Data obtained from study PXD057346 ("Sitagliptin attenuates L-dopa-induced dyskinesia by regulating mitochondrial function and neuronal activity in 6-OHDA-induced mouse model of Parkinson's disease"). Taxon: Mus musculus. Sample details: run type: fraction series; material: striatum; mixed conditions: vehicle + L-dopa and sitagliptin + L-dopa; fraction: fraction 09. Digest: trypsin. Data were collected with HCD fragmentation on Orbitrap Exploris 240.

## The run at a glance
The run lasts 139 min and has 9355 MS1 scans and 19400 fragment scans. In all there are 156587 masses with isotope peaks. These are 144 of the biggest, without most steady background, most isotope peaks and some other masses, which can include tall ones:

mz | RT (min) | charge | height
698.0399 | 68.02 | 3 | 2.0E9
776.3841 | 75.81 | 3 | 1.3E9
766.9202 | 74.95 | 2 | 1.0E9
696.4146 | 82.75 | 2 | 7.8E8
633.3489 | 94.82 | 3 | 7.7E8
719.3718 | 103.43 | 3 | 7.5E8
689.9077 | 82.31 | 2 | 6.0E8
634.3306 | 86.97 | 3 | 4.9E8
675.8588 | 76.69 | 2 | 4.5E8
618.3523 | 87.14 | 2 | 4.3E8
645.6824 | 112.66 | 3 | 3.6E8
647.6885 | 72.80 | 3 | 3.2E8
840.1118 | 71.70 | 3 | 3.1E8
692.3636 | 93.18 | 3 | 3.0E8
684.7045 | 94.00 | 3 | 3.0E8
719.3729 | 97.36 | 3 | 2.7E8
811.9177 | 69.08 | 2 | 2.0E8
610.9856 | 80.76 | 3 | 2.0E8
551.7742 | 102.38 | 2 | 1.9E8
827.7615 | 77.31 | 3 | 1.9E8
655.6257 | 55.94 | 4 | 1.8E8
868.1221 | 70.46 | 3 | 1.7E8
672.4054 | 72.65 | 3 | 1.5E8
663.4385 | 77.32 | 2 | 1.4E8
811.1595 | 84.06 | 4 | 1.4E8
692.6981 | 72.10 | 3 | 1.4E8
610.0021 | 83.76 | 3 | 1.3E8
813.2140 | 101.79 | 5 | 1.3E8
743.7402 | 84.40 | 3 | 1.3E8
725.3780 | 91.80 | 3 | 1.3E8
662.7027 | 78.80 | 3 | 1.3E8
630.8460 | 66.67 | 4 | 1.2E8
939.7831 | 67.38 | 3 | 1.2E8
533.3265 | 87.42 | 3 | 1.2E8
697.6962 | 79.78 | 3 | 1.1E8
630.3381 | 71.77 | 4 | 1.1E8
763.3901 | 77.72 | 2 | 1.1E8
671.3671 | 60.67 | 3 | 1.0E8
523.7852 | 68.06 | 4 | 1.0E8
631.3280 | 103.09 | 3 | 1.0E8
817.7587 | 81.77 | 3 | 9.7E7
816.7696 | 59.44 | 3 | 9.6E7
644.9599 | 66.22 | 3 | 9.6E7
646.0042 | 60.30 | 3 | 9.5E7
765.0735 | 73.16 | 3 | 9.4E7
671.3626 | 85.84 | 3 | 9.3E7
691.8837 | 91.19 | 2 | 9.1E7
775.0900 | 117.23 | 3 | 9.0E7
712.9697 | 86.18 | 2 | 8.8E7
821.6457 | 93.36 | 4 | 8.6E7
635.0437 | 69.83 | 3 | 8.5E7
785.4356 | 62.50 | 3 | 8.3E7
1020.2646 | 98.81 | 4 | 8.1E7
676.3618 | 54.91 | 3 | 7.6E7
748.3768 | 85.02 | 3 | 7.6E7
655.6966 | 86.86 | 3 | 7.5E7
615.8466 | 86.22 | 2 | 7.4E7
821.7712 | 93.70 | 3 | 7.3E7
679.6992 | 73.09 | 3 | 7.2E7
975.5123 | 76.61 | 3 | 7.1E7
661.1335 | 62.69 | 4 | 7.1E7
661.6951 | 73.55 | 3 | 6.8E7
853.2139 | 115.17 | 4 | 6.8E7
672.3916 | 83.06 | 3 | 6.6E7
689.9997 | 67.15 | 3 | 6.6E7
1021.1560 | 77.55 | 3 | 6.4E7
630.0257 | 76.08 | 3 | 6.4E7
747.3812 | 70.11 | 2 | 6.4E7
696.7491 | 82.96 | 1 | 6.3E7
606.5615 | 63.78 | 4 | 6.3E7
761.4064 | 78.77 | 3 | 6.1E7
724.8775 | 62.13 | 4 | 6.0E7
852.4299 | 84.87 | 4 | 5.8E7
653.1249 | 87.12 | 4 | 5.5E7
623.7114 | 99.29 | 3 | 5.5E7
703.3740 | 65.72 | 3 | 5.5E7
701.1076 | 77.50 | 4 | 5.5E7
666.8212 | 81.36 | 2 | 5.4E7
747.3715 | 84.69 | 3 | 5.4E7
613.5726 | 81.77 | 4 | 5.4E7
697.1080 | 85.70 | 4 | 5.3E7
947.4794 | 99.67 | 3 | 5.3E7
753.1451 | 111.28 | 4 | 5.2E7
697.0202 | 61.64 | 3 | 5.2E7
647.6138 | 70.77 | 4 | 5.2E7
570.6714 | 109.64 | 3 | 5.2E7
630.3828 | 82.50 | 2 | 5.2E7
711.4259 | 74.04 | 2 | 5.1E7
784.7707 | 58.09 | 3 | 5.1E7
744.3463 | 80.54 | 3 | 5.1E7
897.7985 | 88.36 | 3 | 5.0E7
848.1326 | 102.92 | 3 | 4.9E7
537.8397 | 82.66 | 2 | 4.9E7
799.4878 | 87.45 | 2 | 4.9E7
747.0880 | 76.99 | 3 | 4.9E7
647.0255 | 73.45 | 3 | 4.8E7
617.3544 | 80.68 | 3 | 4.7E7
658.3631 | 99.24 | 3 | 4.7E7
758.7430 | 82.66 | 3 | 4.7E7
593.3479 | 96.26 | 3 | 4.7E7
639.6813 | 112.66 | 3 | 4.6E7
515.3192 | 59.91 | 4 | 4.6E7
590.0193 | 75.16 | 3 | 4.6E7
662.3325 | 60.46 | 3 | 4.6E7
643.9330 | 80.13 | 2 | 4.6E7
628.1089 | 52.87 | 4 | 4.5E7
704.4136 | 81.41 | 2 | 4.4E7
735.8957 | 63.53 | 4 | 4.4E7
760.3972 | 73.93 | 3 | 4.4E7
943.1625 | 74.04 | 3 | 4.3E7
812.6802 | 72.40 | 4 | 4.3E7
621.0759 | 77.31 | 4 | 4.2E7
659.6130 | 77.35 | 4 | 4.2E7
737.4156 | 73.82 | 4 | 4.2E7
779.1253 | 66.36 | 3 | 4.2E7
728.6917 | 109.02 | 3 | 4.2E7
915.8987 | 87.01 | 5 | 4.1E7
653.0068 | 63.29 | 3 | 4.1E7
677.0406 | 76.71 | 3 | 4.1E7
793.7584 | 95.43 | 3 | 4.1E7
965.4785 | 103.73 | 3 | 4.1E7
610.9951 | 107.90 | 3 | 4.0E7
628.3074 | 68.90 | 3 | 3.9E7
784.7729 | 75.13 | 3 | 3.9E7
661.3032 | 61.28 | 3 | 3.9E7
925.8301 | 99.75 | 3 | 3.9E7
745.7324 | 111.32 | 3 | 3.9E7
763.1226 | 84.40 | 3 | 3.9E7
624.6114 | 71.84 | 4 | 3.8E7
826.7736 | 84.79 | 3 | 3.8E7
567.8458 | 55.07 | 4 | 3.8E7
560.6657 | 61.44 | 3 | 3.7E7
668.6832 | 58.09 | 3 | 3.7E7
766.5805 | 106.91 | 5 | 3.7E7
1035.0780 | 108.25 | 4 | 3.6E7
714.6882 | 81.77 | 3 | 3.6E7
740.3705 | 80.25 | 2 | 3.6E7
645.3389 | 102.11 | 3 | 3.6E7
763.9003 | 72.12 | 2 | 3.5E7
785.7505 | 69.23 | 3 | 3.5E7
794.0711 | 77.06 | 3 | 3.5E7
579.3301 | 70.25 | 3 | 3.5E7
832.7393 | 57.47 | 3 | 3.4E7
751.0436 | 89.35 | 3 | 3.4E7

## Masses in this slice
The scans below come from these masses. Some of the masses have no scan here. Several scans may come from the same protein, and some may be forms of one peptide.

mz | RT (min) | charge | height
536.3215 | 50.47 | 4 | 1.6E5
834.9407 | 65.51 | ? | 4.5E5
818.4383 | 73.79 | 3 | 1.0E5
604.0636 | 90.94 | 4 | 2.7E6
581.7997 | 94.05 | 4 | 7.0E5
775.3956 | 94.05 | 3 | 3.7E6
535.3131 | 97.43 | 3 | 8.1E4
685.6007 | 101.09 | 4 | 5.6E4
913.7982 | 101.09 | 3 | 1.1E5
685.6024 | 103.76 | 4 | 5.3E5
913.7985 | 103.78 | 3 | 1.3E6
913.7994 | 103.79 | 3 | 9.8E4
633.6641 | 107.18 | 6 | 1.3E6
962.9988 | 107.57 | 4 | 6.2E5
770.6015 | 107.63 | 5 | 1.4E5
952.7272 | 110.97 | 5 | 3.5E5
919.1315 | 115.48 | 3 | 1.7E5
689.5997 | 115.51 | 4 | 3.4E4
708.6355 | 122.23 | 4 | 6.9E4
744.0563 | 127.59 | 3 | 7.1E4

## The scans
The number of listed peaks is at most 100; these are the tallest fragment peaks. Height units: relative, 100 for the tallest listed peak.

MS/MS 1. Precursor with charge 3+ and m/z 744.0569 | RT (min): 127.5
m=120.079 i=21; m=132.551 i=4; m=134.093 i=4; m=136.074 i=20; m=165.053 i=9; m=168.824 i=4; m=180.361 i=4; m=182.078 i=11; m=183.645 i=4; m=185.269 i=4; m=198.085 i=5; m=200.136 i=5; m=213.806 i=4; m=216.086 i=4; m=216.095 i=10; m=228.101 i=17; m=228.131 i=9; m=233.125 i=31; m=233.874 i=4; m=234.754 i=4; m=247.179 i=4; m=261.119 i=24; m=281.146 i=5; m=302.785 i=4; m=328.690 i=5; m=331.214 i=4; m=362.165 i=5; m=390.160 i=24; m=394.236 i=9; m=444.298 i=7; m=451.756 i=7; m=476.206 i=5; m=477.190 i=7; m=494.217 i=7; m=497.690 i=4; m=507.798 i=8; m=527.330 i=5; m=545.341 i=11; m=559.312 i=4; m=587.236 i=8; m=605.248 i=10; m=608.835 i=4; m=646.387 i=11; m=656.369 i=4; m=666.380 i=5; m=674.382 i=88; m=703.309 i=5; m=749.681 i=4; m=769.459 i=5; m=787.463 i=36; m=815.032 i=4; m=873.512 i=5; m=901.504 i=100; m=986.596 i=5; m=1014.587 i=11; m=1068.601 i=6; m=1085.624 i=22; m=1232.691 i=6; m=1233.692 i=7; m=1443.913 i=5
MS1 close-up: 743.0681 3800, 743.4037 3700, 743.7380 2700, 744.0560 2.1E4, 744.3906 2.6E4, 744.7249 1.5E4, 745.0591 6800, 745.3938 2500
Sequence: [TMT6plex]-TLTEINIAFLPYESQVY, probability 0.99
From: Syntaxin-binding protein 1 (Stxbp1, O08599)
Annotation: immonium F = 120.079, immonium Y = 136.074, y1 = 182.078, internal-SQ-H2O = 198.085, internal-IN-CO = 200.136, internal-SQ = 216.095, internal-IN = 228.131, internal-PY-CO = 233.125, internal-PY = 261.119, y2 = 281.146, b1 = 331.214, internal-PYE = 390.160, b2 = 444.298, internal-PYES = 477.190, b3-H2O = 527.330, b3 = 545.341, internal-PYESQ = 605.248, a4 = 646.387, b4-H2O = 656.369, b4 = 674.382, b5-H2O = 769.459, b5 = 787.463, a6 = 873.512, b6 = 901.504, a7 = 986.596, b7 = 1014.587, b8-NH3 = 1068.601, b8 = 1085.624, b9 = 1232.691, b9 isotope = 1233.692

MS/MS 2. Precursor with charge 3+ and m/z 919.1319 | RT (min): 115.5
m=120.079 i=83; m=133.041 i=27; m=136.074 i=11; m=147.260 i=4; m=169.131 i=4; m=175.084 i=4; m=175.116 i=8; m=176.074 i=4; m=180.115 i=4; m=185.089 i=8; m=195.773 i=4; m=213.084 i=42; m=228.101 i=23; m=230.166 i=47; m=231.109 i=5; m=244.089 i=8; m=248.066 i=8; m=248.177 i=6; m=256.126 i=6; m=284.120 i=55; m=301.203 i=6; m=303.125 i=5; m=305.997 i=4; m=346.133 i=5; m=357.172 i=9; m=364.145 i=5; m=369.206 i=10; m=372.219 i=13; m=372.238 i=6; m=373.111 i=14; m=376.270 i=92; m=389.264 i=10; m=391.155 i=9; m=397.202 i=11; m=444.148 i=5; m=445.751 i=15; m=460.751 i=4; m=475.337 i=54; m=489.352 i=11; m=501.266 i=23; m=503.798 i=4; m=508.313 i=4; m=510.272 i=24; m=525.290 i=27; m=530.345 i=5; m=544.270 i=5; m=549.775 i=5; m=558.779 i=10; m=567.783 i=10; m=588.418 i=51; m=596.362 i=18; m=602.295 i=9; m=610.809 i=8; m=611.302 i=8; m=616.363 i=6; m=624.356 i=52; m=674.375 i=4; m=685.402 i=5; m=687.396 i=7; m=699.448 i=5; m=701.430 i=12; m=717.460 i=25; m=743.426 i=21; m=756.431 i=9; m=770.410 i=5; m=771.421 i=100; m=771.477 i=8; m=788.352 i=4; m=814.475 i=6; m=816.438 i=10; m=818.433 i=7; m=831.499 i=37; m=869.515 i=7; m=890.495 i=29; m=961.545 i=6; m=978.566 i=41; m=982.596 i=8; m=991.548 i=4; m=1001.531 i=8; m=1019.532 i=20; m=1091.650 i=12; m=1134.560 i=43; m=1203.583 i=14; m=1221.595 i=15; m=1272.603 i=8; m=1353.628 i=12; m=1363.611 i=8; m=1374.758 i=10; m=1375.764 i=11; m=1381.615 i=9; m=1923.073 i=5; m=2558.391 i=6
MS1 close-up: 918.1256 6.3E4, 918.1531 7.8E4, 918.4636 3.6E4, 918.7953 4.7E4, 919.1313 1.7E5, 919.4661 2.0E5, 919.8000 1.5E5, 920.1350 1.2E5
Sequence: [TMT6plex]-AAH[Oxidation]VFFTDSC[Carbamidomethyl]PDALFNELVK[TMT6plex], probability 0.90
From: Syntaxin-binding protein 1 (Stxbp1, O08599)
Annotation: immonium F = 120.079, immonium C(cam) = 133.041, internal-PD-CO = 185.089, internal-PD = 213.084, intact tag = 230.166, internal-NE = 244.089, internal-SC[Carbamidomethyl] = 248.066, internal-PDA = 284.120, b1 = 301.203, internal-FTD-H2O = 346.133, internal-NEL = 357.172, internal-FTD = 364.145, b2 = 372.238, internal-C[Carbamidomethyl]PD = 373.111, y1 = 376.270, internal-FNE = 391.155, internal-PDAL = 397.202, internal-C[Carbamidomethyl]PDA = 444.148, y2 = 475.337, b7-H2O^2+ = 501.266, b7^2+ = 510.272, b3 = 525.290, internal-PDALF = 544.270, b8-H2O^2+ = 558.779, b8^2+ = 567.783, y3 = 588.418, a4 = 596.362, b9-H2O^2+ = 602.295, b9^2+ = 611.302, b4 = 624.356, y4-H2O = 699.448, y4 = 717.460, a5 = 743.426, b5 = 771.421, b12-H2O^2+ = 788.352, y5-NH3 = 814.475, y5 = 831.499, y6-NH3 = 961.545, y6 = 978.566, b7-H2O = 1001.531, b7 = 1019.532, y7 = 1091.650, b8 = 1134.560, b9-H2O = 1203.583, b9 = 1221.595, a10 = 1353.628, b10-H2O = 1363.611, y10 = 1374.758, y10 isotope = 1375.764, b10 = 1381.615

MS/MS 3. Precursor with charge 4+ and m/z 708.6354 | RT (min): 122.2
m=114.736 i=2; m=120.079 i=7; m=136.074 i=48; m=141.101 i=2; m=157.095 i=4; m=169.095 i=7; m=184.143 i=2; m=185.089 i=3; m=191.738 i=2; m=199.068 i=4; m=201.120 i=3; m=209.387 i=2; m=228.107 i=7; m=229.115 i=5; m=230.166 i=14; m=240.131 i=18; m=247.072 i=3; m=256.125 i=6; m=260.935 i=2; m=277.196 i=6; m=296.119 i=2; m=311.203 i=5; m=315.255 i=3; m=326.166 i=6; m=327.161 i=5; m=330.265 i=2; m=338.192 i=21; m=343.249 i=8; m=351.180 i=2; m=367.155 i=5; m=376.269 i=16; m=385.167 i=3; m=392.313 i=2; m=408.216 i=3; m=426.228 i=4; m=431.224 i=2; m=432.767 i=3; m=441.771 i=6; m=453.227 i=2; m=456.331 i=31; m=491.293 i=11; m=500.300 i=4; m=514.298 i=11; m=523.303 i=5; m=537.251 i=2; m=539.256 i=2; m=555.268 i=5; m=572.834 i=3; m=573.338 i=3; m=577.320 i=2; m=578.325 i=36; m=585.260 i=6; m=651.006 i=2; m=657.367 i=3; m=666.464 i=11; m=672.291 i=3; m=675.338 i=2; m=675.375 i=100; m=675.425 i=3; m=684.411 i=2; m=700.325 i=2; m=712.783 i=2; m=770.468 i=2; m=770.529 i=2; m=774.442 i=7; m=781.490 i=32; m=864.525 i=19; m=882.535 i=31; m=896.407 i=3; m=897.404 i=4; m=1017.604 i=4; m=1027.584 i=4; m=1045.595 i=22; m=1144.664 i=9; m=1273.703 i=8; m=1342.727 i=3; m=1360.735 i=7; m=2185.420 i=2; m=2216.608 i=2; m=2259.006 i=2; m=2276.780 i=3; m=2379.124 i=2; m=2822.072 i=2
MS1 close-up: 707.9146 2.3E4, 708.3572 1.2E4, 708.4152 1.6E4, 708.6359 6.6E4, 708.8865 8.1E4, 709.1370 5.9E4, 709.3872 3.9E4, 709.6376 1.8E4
Sequence: [TMT6plex]-LLPLDTYVESPAAVMDLVPSDK[TMT6plex], probability 0.99
From: Fucose mutarotase (Fuom, Q8R2K1)
Annotation: immonium Y = 136.074, internal-PA-CO = 141.101, internal-SP-CO = 157.095, internal-PA = 169.095, internal-SP = 185.089, internal-LD-CO = 201.120, internal-LD = 229.115, intact tag = 230.166, internal-PAA = 240.131, internal-MD = 247.072, internal-SPA = 256.125, a1 = 315.255, internal-PLD = 326.166, internal-SPAA = 327.161, y4^2+ = 338.192, b1 = 343.249, y1 = 376.269, internal-ESPA = 385.167, b2 = 456.331, y2 = 491.293, y3 = 578.325, internal-PAAVMD = 585.260, y4-H2O = 657.367, b4 = 666.464, y4 = 675.375, y5 = 774.442, b5 = 781.490, b6-H2O = 864.525, b6 = 882.535, a7 = 1017.604, b7-H2O = 1027.584, b7 = 1045.595, b8 = 1144.664, b9 = 1273.703, b10-H2O = 1342.727, b10 = 1360.735

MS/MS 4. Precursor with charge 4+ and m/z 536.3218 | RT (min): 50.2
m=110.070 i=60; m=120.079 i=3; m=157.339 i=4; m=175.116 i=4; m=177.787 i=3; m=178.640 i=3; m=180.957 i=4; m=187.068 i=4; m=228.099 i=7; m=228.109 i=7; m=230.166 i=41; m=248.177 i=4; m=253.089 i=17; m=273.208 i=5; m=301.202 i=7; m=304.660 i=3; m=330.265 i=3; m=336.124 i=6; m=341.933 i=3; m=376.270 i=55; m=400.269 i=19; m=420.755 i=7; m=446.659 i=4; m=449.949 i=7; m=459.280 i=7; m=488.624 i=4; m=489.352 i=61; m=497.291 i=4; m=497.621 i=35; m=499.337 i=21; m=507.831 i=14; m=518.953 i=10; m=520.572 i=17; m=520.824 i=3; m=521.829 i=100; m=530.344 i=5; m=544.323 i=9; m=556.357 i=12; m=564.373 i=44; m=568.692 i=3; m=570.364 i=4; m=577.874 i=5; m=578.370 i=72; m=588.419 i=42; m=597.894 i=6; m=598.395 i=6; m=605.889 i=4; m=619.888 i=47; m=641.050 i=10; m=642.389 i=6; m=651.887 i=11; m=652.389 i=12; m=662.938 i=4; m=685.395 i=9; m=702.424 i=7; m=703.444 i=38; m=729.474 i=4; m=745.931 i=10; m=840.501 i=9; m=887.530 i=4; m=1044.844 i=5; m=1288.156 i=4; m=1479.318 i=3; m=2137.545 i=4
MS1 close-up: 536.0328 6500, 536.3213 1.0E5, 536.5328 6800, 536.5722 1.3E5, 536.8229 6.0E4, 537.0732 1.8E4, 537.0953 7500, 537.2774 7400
Sequence: [TMT6plex]-AVVGEK[TMT6plex]IM[Oxidation]HDVIK[TMT6plex], probability 0.99
From: Syntaxin-binding protein 1 (Stxbp1, O08599)
Annotation: immonium H = 110.070, internal-GE = 187.068, intact tag = 230.166, internal-HD = 253.089, a1 = 273.208, b1 = 301.202, y1 = 376.270, b2 = 400.269, y5^2+ = 420.755, y2 = 489.352, b3 = 499.337, b10^3+ = 518.953, b6^2+ = 521.829, internal-GEK[TMT6plex] = 544.323, b4 = 556.357, b7^2+ = 578.370, y3 = 588.419, b8^2+ = 651.887, b8^2+ isotope = 652.389, b5 = 685.395, y4 = 703.444, y5 = 840.501

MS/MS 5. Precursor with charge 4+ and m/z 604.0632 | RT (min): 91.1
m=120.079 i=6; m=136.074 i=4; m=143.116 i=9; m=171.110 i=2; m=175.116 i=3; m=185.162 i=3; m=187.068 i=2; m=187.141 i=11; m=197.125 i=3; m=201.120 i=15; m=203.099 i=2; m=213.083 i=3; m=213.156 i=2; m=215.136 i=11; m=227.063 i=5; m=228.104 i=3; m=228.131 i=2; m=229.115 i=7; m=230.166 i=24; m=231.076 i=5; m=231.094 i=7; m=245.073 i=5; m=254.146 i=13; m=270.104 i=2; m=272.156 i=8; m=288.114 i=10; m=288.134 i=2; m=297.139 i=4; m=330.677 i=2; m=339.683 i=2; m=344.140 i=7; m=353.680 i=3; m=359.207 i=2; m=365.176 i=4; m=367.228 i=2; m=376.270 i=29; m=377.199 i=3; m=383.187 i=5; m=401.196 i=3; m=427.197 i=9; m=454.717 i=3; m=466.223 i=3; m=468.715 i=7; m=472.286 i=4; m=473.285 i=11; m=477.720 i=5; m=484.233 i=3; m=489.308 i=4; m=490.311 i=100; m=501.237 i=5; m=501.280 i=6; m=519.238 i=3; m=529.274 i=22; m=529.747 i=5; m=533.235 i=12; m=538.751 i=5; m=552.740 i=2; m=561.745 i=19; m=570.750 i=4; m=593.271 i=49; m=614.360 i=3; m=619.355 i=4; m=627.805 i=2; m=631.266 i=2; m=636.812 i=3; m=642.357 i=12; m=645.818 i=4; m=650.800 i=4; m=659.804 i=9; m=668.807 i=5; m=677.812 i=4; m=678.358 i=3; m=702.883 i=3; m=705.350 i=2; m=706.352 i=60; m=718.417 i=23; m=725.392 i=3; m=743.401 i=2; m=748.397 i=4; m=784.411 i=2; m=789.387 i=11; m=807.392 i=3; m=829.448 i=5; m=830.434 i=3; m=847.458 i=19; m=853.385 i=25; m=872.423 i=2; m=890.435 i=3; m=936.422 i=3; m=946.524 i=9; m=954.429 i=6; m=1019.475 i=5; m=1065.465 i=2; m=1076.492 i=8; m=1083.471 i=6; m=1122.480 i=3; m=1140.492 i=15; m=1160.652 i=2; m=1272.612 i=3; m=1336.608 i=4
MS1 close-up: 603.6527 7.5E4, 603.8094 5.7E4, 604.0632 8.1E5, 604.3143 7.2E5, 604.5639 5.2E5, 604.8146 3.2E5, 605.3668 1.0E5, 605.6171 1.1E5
Sequence: [TMT6plex]-M[Oxidation]TDIM[Oxidation]TEGITIVEDINK[TMT6plex], probability 0.99
From: Syntaxin-binding protein 1 (Stxbp1, O08599)
Annotation: internal-GI-CO = 143.116, internal-GI = 171.110, internal-IV-CO = 185.162, internal-EG = 187.068, internal-IT-CO = 187.141, internal-IT-H2O = 197.125, internal-DI-CO = 201.120, internal-TE-CO = 203.099, internal-TE-H2O = 213.083, internal-IV = 213.156, internal-IT = 215.136, internal-ED-H2O = 227.063, internal-IN = 228.131, internal-DI = 229.115, intact tag = 230.166, internal-TE = 231.094, internal-ED = 245.073, internal-GIT-H2O = 254.146, internal-TEG-H2O = 270.104, internal-GIT = 272.156, internal-TEG = 288.114, internal-VED = 344.140, y1 = 376.270, b1 = 377.199, internal-TEGI = 401.196, y2-NH3 = 473.285, y2 = 490.311, b3-CH4SO = 529.274, b3 = 593.271, b4-CH4SO = 642.357, a4 = 678.358, b4 = 706.352, y4 = 718.417, b5-CH4SO = 789.387, y5-H2O = 829.448, y5-NH3 = 830.434, y5 = 847.458, b5 = 853.385, b6-CH4SO = 890.435, b6-H2O = 936.422, y6 = 946.524, b6 = 954.429, b7-CH4SO = 1019.475, b7-H2O = 1065.465, b8-CH4SO = 1076.492, b7 = 1083.471, b8-H2O = 1122.480, b8 = 1140.492, y8 = 1160.652, b10-H2O = 1336.608

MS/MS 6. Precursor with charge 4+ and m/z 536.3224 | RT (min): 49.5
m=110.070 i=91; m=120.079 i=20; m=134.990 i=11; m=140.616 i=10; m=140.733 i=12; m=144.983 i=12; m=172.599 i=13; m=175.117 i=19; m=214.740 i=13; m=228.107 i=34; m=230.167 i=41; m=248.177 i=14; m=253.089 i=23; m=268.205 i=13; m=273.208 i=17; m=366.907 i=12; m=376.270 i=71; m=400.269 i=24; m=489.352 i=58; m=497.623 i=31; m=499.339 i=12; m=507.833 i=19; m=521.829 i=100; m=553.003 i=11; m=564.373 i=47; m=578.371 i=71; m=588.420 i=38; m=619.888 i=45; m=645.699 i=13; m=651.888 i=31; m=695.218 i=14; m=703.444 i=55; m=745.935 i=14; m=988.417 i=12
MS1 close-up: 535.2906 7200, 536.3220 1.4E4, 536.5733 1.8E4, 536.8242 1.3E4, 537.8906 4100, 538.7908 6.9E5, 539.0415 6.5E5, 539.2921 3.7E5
The same precursor as scan 4. The peaks in common include that scan's b3, b6^2+, b7^2+, b8^2+, y1, y2, y3 and y4.
Sequence: [TMT6plex]-AVVGEK[TMT6plex]IM[Oxidation]HDVIK[TMT6plex], probability 0.99
From: Syntaxin-binding protein 1 (Stxbp1, O08599)
Annotation: immonium H = 110.070, intact tag = 230.167, internal-HD = 253.089, a1 = 273.208, y1 = 376.270, b2 = 400.269, y2 = 489.352, b3 = 499.339, b6^2+ = 521.829, b7^2+ = 578.371, y3 = 588.420, b8^2+ = 651.888, y4 = 703.444

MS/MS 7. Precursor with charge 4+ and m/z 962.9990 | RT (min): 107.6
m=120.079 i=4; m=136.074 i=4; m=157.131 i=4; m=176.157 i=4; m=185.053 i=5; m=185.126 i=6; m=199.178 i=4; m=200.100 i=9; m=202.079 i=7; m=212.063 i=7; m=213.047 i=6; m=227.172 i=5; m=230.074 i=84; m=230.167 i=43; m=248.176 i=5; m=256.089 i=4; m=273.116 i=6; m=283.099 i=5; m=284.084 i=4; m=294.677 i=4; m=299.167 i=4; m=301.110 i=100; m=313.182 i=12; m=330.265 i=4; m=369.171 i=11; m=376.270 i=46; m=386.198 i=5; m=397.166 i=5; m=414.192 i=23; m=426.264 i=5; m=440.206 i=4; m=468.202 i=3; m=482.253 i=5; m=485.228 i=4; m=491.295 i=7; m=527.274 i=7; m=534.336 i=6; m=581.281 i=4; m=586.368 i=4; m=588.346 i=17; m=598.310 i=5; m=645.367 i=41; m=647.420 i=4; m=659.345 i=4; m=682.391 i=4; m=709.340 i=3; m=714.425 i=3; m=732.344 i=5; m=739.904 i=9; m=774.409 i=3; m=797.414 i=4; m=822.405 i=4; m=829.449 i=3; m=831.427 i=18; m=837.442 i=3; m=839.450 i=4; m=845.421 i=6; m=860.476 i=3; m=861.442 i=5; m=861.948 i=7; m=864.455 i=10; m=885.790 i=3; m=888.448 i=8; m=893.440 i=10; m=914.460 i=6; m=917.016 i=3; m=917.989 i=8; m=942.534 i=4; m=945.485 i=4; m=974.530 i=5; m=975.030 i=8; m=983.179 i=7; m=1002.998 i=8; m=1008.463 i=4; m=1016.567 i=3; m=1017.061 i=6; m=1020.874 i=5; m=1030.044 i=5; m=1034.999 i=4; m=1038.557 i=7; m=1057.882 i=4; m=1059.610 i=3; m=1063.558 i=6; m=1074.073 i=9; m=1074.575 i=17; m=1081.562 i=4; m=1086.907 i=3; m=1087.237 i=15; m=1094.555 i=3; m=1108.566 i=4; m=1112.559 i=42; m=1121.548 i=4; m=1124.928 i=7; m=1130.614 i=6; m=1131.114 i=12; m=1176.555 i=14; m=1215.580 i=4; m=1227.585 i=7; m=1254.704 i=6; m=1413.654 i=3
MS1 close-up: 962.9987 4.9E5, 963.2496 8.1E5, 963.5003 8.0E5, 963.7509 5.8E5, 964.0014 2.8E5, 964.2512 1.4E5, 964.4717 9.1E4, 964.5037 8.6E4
Sequence: DNALLAQLIQDK[TMT6plex]LDAYK[TMT6plex]ADDPTM[Oxidation]GEGPDK[TMT6plex], probability 0.98
From: Syntaxin-binding protein 1 (Stxbp1, O08599)
Annotation: immonium Y = 136.074, internal-AL-CO = 157.131, internal-AL = 185.126, internal-LL-CO = 199.178, internal-AQ = 200.100, a2 = 202.079, b2-H2O = 212.063, b2-NH3 = 213.047, internal-LL = 227.172, b2 = 230.074, intact tag = 230.167, a3 = 273.116, b3-H2O = 283.099, b3-NH3 = 284.084, y3^2+ = 294.677, internal-NAL = 299.167, b3 = 301.110, internal-LAQ = 313.182, y1 = 376.270, a4 = 386.198, b4-NH3 = 397.166, b4 = 414.192, internal-LLAQ = 426.264, y2 = 491.295, b5 = 527.274, b6-NH3 = 581.281, internal-DK[TMT6plex]L = 586.368, y3 = 588.346, b6 = 598.310, y4 = 645.367, internal-K[TMT6plex]ADD = 659.345, b7-NH3 = 709.340, internal-IQDK[TMT6plex] = 714.425, y5 = 774.409, y6 = 831.427, b8 = 839.450, y7-CH4SO = 914.460, b15-NH3^2+ = 917.989, y15-CH4SO^2+ = 1002.998, y15^2+ = 1034.999, b10-NH3 = 1063.558, y9-CH4SO = 1112.559, y9 = 1176.555, y10-CH4SO = 1227.585, y12-CH4SO = 1413.654

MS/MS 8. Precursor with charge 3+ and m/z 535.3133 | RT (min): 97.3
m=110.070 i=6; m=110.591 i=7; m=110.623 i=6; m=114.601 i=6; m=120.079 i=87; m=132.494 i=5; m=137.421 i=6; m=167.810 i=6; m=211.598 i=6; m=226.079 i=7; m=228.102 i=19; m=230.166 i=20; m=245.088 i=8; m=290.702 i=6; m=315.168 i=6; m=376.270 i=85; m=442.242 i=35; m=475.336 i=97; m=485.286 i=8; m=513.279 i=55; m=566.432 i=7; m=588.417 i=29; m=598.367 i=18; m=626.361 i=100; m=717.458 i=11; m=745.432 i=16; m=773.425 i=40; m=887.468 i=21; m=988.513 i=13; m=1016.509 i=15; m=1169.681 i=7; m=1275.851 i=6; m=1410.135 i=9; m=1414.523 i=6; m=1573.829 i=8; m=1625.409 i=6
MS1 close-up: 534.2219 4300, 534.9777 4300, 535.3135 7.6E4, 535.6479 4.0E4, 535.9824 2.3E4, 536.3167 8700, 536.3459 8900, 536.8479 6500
Against scan 2, this peptide measures about 1151.46 Da lighter. Shared peaks include that scan's y1, y2, y3 and y4.
Sequence: [TMT6plex]-PDALFNELVK[TMT6plex], probability 0.99
From: Syntaxin-binding protein 1 (Stxbp1, O08599)
Annotation: immonium F = 120.079, intact tag = 230.166, y1 = 376.270, b2 = 442.242, y2 = 475.336, a3 = 485.286, b3 = 513.279, y3 = 588.417, a4 = 598.367, b4 = 626.361, y4 = 717.458, a5 = 745.432, b5 = 773.425, b6 = 887.468, a7 = 988.513, b7 = 1016.509

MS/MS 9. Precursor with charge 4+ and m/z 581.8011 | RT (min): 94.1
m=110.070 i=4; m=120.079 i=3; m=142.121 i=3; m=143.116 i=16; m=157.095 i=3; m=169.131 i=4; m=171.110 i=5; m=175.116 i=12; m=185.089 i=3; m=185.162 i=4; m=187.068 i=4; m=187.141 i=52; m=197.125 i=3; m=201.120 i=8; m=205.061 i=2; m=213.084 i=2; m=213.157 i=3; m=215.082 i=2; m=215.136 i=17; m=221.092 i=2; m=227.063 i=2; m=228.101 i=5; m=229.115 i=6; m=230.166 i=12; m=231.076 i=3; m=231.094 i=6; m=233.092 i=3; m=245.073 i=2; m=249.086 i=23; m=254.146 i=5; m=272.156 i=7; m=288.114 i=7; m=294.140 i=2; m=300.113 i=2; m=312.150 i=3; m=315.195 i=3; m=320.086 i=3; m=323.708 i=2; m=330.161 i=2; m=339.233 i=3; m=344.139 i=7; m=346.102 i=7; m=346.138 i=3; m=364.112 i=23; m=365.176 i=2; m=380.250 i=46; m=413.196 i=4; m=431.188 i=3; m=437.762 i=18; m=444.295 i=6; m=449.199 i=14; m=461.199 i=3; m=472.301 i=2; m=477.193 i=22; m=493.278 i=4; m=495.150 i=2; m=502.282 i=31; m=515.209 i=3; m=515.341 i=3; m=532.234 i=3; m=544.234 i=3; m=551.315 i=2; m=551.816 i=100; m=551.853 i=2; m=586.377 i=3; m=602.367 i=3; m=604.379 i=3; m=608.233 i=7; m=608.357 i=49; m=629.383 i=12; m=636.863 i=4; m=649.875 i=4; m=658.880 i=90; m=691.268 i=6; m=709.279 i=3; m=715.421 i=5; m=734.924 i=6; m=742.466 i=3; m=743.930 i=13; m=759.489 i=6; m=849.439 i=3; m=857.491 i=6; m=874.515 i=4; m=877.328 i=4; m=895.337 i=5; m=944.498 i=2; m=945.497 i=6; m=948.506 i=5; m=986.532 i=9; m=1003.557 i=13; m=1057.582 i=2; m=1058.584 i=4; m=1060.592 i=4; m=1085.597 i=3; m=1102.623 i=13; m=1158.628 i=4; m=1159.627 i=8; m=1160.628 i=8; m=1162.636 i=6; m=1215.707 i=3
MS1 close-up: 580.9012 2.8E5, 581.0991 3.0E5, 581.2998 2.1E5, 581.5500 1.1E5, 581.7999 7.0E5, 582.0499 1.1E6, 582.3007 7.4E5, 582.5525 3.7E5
Sequence: M[Oxidation]TDIMTEGITIVEDINK[TMT6plex]R, probability 0.99
From: Syntaxin-binding protein 1 (Stxbp1, O08599)
Annotation: internal-GI-CO = 143.116, internal-GI = 171.110, y1 = 175.116, b2-CH4SO = 185.089, internal-IV-CO = 185.162, internal-EG = 187.068, internal-IT-CO = 187.141, internal-IT-H2O = 197.125, internal-DI-CO = 201.120, internal-TE-H2O = 213.084, internal-IV = 213.157, internal-MT-H2O = 215.082, internal-IT = 215.136, a2 = 221.092, internal-ED-H2O = 227.063, internal-DI = 229.115, intact tag = 230.166, b2-H2O = 231.076, internal-TE = 231.094, internal-MT = 233.092, internal-ED = 245.073, b2 = 249.086, internal-GIT-H2O = 254.146, internal-GIT = 272.156, internal-TEG = 288.114, b3-CH4SO = 300.113, internal-TDI-H2O = 312.150, y3-NH3^2+ = 315.195, y3^2+ = 323.708, internal-TDI = 330.161, internal-VED = 344.139, b3-H2O = 346.102, b3 = 364.112, y4^2+ = 380.250, b4-CH4SO = 413.196, y5^2+ = 437.762, a4 = 449.199, internal-TDIM = 461.199, internal-NK[TMT6plex] = 472.301, b4 = 477.193, y6-H2O^2+ = 493.278, y6^2+ = 502.282, y2-NH3 = 515.341, b5-CH4SO = 544.234, y7^2+ = 551.816, b5 = 608.233, y8^2+ = 608.357, y3-NH3 = 629.383, y9-H2O^2+ = 649.875, y9^2+ = 658.880, b6-H2O = 691.268, b6 = 709.279, y10^2+ = 715.421, y11-H2O^2+ = 734.924, y4-NH3 = 742.466, y11^2+ = 743.930, y4 = 759.489, y5-NH3 = 857.491, y5 = 874.515, b8-H2O = 877.328, b8 = 895.337, y6-NH3 = 986.532, y6 = 1003.557, y7-NH3 = 1085.597, y7 = 1102.623, y8 = 1215.707

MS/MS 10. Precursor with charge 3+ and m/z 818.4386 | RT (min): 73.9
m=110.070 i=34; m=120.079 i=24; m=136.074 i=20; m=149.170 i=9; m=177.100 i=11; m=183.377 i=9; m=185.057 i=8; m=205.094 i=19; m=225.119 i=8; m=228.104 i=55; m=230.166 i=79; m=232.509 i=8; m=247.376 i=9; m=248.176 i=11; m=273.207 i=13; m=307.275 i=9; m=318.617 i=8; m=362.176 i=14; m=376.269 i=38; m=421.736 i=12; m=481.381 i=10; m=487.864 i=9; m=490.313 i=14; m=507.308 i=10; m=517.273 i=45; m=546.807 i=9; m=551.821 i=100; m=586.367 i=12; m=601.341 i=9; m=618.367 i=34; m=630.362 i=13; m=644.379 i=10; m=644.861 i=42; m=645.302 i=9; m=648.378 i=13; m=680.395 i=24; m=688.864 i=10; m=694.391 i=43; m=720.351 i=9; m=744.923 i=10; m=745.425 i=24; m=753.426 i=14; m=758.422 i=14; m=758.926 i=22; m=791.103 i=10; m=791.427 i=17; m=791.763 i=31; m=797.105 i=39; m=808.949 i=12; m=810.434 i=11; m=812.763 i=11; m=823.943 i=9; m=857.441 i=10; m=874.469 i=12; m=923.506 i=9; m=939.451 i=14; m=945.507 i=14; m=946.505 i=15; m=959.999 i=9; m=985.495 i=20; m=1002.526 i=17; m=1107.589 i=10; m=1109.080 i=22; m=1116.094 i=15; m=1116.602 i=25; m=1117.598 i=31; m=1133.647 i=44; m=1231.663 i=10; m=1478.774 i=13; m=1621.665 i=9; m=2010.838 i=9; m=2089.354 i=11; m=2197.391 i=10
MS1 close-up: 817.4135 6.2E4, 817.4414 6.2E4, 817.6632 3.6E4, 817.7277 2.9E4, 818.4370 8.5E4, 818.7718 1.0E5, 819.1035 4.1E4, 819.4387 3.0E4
Sequence: [TMT6plex]-ATDLK[TMT6plex]DWVQETM[Oxidation]AK[TMT6plex]N, probability 0.99
From: Haptoglobin (Hp, Q61646)
Annotation: intact tag = 230.166, a1 = 273.207, y2 = 490.313, b3 = 517.273, b6^2+ = 551.821, internal-DLK[TMT6plex] = 586.367, b4 = 630.362, b7^2+ = 644.861, b8^2+ = 694.391, y5-CH4SO = 745.425, b9^2+ = 758.422, b9^2+ isotope = 758.926, y5-H2O = 791.427, parent-CH4SO^3+ = 797.105, parent-NH3^3+ = 812.763, y6-CH4SO = 874.469, y7-CH4SO = 1002.526

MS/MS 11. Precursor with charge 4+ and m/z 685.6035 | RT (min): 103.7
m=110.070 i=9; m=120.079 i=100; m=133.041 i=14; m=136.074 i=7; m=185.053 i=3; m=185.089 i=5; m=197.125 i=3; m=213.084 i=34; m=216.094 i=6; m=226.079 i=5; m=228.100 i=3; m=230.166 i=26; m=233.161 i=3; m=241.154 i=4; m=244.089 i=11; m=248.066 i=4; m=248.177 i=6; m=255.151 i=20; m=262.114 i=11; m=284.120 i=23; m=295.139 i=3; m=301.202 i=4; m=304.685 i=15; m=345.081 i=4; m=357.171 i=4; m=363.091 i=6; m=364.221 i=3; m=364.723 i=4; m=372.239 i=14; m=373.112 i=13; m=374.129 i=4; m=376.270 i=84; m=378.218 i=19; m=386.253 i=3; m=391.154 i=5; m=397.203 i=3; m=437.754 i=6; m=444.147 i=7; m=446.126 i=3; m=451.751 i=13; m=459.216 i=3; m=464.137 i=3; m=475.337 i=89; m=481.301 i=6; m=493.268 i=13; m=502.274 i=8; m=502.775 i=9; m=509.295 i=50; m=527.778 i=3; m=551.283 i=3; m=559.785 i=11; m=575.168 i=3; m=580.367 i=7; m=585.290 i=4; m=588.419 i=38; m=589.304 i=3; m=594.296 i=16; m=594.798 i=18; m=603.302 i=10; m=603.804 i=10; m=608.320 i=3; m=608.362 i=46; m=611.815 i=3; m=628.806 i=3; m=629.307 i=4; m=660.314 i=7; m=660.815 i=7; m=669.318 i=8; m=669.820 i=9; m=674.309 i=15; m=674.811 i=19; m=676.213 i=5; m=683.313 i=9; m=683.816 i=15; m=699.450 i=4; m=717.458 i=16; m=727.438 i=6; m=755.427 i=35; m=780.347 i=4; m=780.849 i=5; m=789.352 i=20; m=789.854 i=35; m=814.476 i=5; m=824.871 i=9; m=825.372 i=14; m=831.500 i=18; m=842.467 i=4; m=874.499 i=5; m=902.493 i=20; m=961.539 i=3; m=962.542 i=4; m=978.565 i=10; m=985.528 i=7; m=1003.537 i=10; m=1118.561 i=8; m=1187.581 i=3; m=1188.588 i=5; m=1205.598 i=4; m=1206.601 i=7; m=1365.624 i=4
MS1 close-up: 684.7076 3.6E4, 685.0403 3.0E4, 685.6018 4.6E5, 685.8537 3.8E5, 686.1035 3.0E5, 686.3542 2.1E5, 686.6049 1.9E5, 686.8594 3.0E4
Relative to scan 2, the neutral mass is about 15.99 Da lighter. Recurring here: scan 2's b1, b2, y1, y2, y3, y4, y5 and y6. Moved by the same mass, divided by the ion's charge: scan 2's b3 to 509.295, b4 to 608.362, b5 to 755.427, b7 to 1003.537, b7^2+ to 502.274.
Sequence: [TMT6plex]-AAHVFFTDSC[Carbamidomethyl]PDALFNELVK[TMT6plex], probability 0.99
From: Syntaxin-binding protein 1 (Stxbp1, O08599)
Annotation: immonium H = 110.070, immonium F = 120.079, immonium C(cam) = 133.041, internal-PD-CO = 185.089, internal-PD = 213.084, internal-NE-CO = 216.094, internal-NE-H2O = 226.079, intact tag = 230.166, internal-NE = 244.089, internal-SC[Carbamidomethyl] = 248.066, b3^2+ = 255.151, internal-FN = 262.114, internal-PDA = 284.120, internal-FF = 295.139, b1 = 301.202, b4^2+ = 304.685, internal-DSC[Carbamidomethyl]-H2O = 345.081, internal-NEL = 357.171, internal-DSC[Carbamidomethyl] = 363.091, b2 = 372.239, internal-C[Carbamidomethyl]PD = 373.112, y1 = 376.270, b5^2+ = 378.218, internal-FNE = 391.154, internal-PDAL = 397.203, internal-C[Carbamidomethyl]PDA = 444.147, b6^2+ = 451.751, internal-TDSC[Carbamidomethyl] = 464.137, y2 = 475.337, a3 = 481.301, b7-H2O^2+ = 493.268, b7^2+ = 502.274, b7^2+ isotope = 502.775, b3 = 509.295, b8^2+ = 559.785, a4 = 580.367, y3 = 588.419, b9-H2O^2+ = 594.296, b9-H2O^2+ isotope = 594.798, b9^2+ = 603.302, b9^2+ isotope = 603.804, b4 = 608.362, b10-H2O^2+ = 674.309, b10-H2O^2+ isotope = 674.811, b10^2+ = 683.313, y4-H2O = 699.450, y4 = 717.458, a5 = 727.438, b5 = 755.427, b12-H2O^2+ = 780.347, b12-H2O^2+ isotope = 780.849, b12^2+ = 789.352, b12^2+ isotope = 789.854, y5-NH3 = 814.476, b13^2+ = 824.871, b13^2+ isotope = 825.372, y5 = 831.500, a6 = 874.499, b6 = 902.493, y6-NH3 = 961.539, y6-NH3 isotope = 962.542, y6 = 978.565, b7-H2O = 985.528, b7 = 1003.537, b8 = 1118.561, b9-H2O = 1187.581, b9 = 1205.598, b10 = 1365.624

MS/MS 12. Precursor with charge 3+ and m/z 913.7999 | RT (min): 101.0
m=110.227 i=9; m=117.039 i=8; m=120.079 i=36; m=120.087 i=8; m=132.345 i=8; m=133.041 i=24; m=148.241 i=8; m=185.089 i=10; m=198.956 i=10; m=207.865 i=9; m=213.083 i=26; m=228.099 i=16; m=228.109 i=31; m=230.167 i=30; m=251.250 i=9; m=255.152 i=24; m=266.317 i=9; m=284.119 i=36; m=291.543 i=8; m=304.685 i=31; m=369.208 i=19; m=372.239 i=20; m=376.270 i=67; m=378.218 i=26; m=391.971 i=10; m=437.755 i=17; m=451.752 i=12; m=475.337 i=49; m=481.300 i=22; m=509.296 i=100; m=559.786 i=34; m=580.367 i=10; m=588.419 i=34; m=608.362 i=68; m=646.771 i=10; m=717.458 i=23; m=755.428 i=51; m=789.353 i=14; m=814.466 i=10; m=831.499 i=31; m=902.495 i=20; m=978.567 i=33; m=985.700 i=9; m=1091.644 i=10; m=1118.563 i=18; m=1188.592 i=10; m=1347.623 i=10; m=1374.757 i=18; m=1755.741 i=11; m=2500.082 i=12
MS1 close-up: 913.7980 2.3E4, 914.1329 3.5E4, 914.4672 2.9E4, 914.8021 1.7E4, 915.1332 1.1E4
Same neutral mass as scan 11, at another charge, but 3 min earlier. Recurring here: scan 11's b8^2+, b12^2+, y1, y2, y3, y4, y5 and y6.
Sequence: [TMT6plex]-AAHVFFTDSC[Carbamidomethyl]PDALFNELVK[TMT6plex], probability 0.99
From: Syntaxin-binding protein 1 (Stxbp1, O08599)
Annotation: immonium F = 120.079, immonium C(cam) = 133.041, internal-PD-CO = 185.089, internal-PD = 213.083, intact tag = 230.167, b3^2+ = 255.152, internal-PDA = 284.119, b4^2+ = 304.685, b2 = 372.239, y1 = 376.270, b5^2+ = 378.218, b6^2+ = 451.752, y2 = 475.337, a3 = 481.300, b3 = 509.296, b8^2+ = 559.786, a4 = 580.367, y3 = 588.419, b4 = 608.362, y4 = 717.458, b5 = 755.428, b12^2+ = 789.353, y5 = 831.499, b6 = 902.495, y6 = 978.567, y7 = 1091.644, b8 = 1118.563, b10-H2O = 1347.623, y10 = 1374.757

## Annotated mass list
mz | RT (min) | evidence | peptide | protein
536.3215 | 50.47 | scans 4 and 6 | [TMT6plex]-AVVGEK[TMT6plex]IM[Oxidation]HDVIK[TMT6plex] | Stxbp1
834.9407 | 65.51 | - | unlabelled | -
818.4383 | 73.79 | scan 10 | [TMT6plex]-ATDLK[TMT6plex]DWVQETM[Oxidation]AK[TMT6plex]N | Hp
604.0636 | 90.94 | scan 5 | [TMT6plex]-M[Oxidation]TDIM[Oxidation]TEGITIVEDINK[TMT6plex] | Stxbp1
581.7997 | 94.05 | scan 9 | M[Oxidation]TDIMTEGITIVEDINK[TMT6plex]R | Stxbp1
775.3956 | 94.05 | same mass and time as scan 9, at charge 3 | M[Oxidation]TDIMTEGITIVEDINK[TMT6plex]R | Stxbp1
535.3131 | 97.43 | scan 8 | [TMT6plex]-PDALFNELVK[TMT6plex] | Stxbp1
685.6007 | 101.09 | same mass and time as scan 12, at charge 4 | [TMT6plex]-AAHVFFTDSC[Carbamidomethyl]PDALFNELVK[TMT6plex] | Stxbp1
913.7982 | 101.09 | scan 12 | [TMT6plex]-AAHVFFTDSC[Carbamidomethyl]PDALFNELVK[TMT6plex] | Stxbp1
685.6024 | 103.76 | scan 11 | [TMT6plex]-AAHVFFTDSC[Carbamidomethyl]PDALFNELVK[TMT6plex] | Stxbp1
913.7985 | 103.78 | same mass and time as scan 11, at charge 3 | [TMT6plex]-AAHVFFTDSC[Carbamidomethyl]PDALFNELVK[TMT6plex] | Stxbp1
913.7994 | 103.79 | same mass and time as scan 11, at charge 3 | [TMT6plex]-AAHVFFTDSC[Carbamidomethyl]PDALFNELVK[TMT6plex] | Stxbp1
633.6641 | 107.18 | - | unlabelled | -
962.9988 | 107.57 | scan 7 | DNALLAQLIQDK[TMT6plex]LDAYK[TMT6plex]ADDPTM[Oxidation]GEGPDK[TMT6plex] | Stxbp1
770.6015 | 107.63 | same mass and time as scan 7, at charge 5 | DNALLAQLIQDK[TMT6plex]LDAYK[TMT6plex]ADDPTM[Oxidation]GEGPDK[TMT6plex] | Stxbp1
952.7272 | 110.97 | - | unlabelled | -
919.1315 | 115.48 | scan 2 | [TMT6plex]-AAH[Oxidation]VFFTDSC[Carbamidomethyl]PDALFNELVK[TMT6plex] | Stxbp1
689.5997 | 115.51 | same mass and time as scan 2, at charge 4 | [TMT6plex]-AAH[Oxidation]VFFTDSC[Carbamidomethyl]PDALFNELVK[TMT6plex] | Stxbp1
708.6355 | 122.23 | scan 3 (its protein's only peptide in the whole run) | [TMT6plex]-LLPLDTYVESPAAVMDLVPSDK[TMT6plex] | Fuom (rests on one peptide)
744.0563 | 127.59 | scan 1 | [TMT6plex]-TLTEINIAFLPYESQVY | Stxbp1

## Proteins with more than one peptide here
- Scans 1, 2, 4, 5, 6, 7, 8, 9, 11 and 12: 7 peptides of Syntaxin-binding protein 1 (Stxbp1, O08599). These scans cover residues 8-20, 47-64, 101-120, 129-145 and 197-225 of its 594 residues.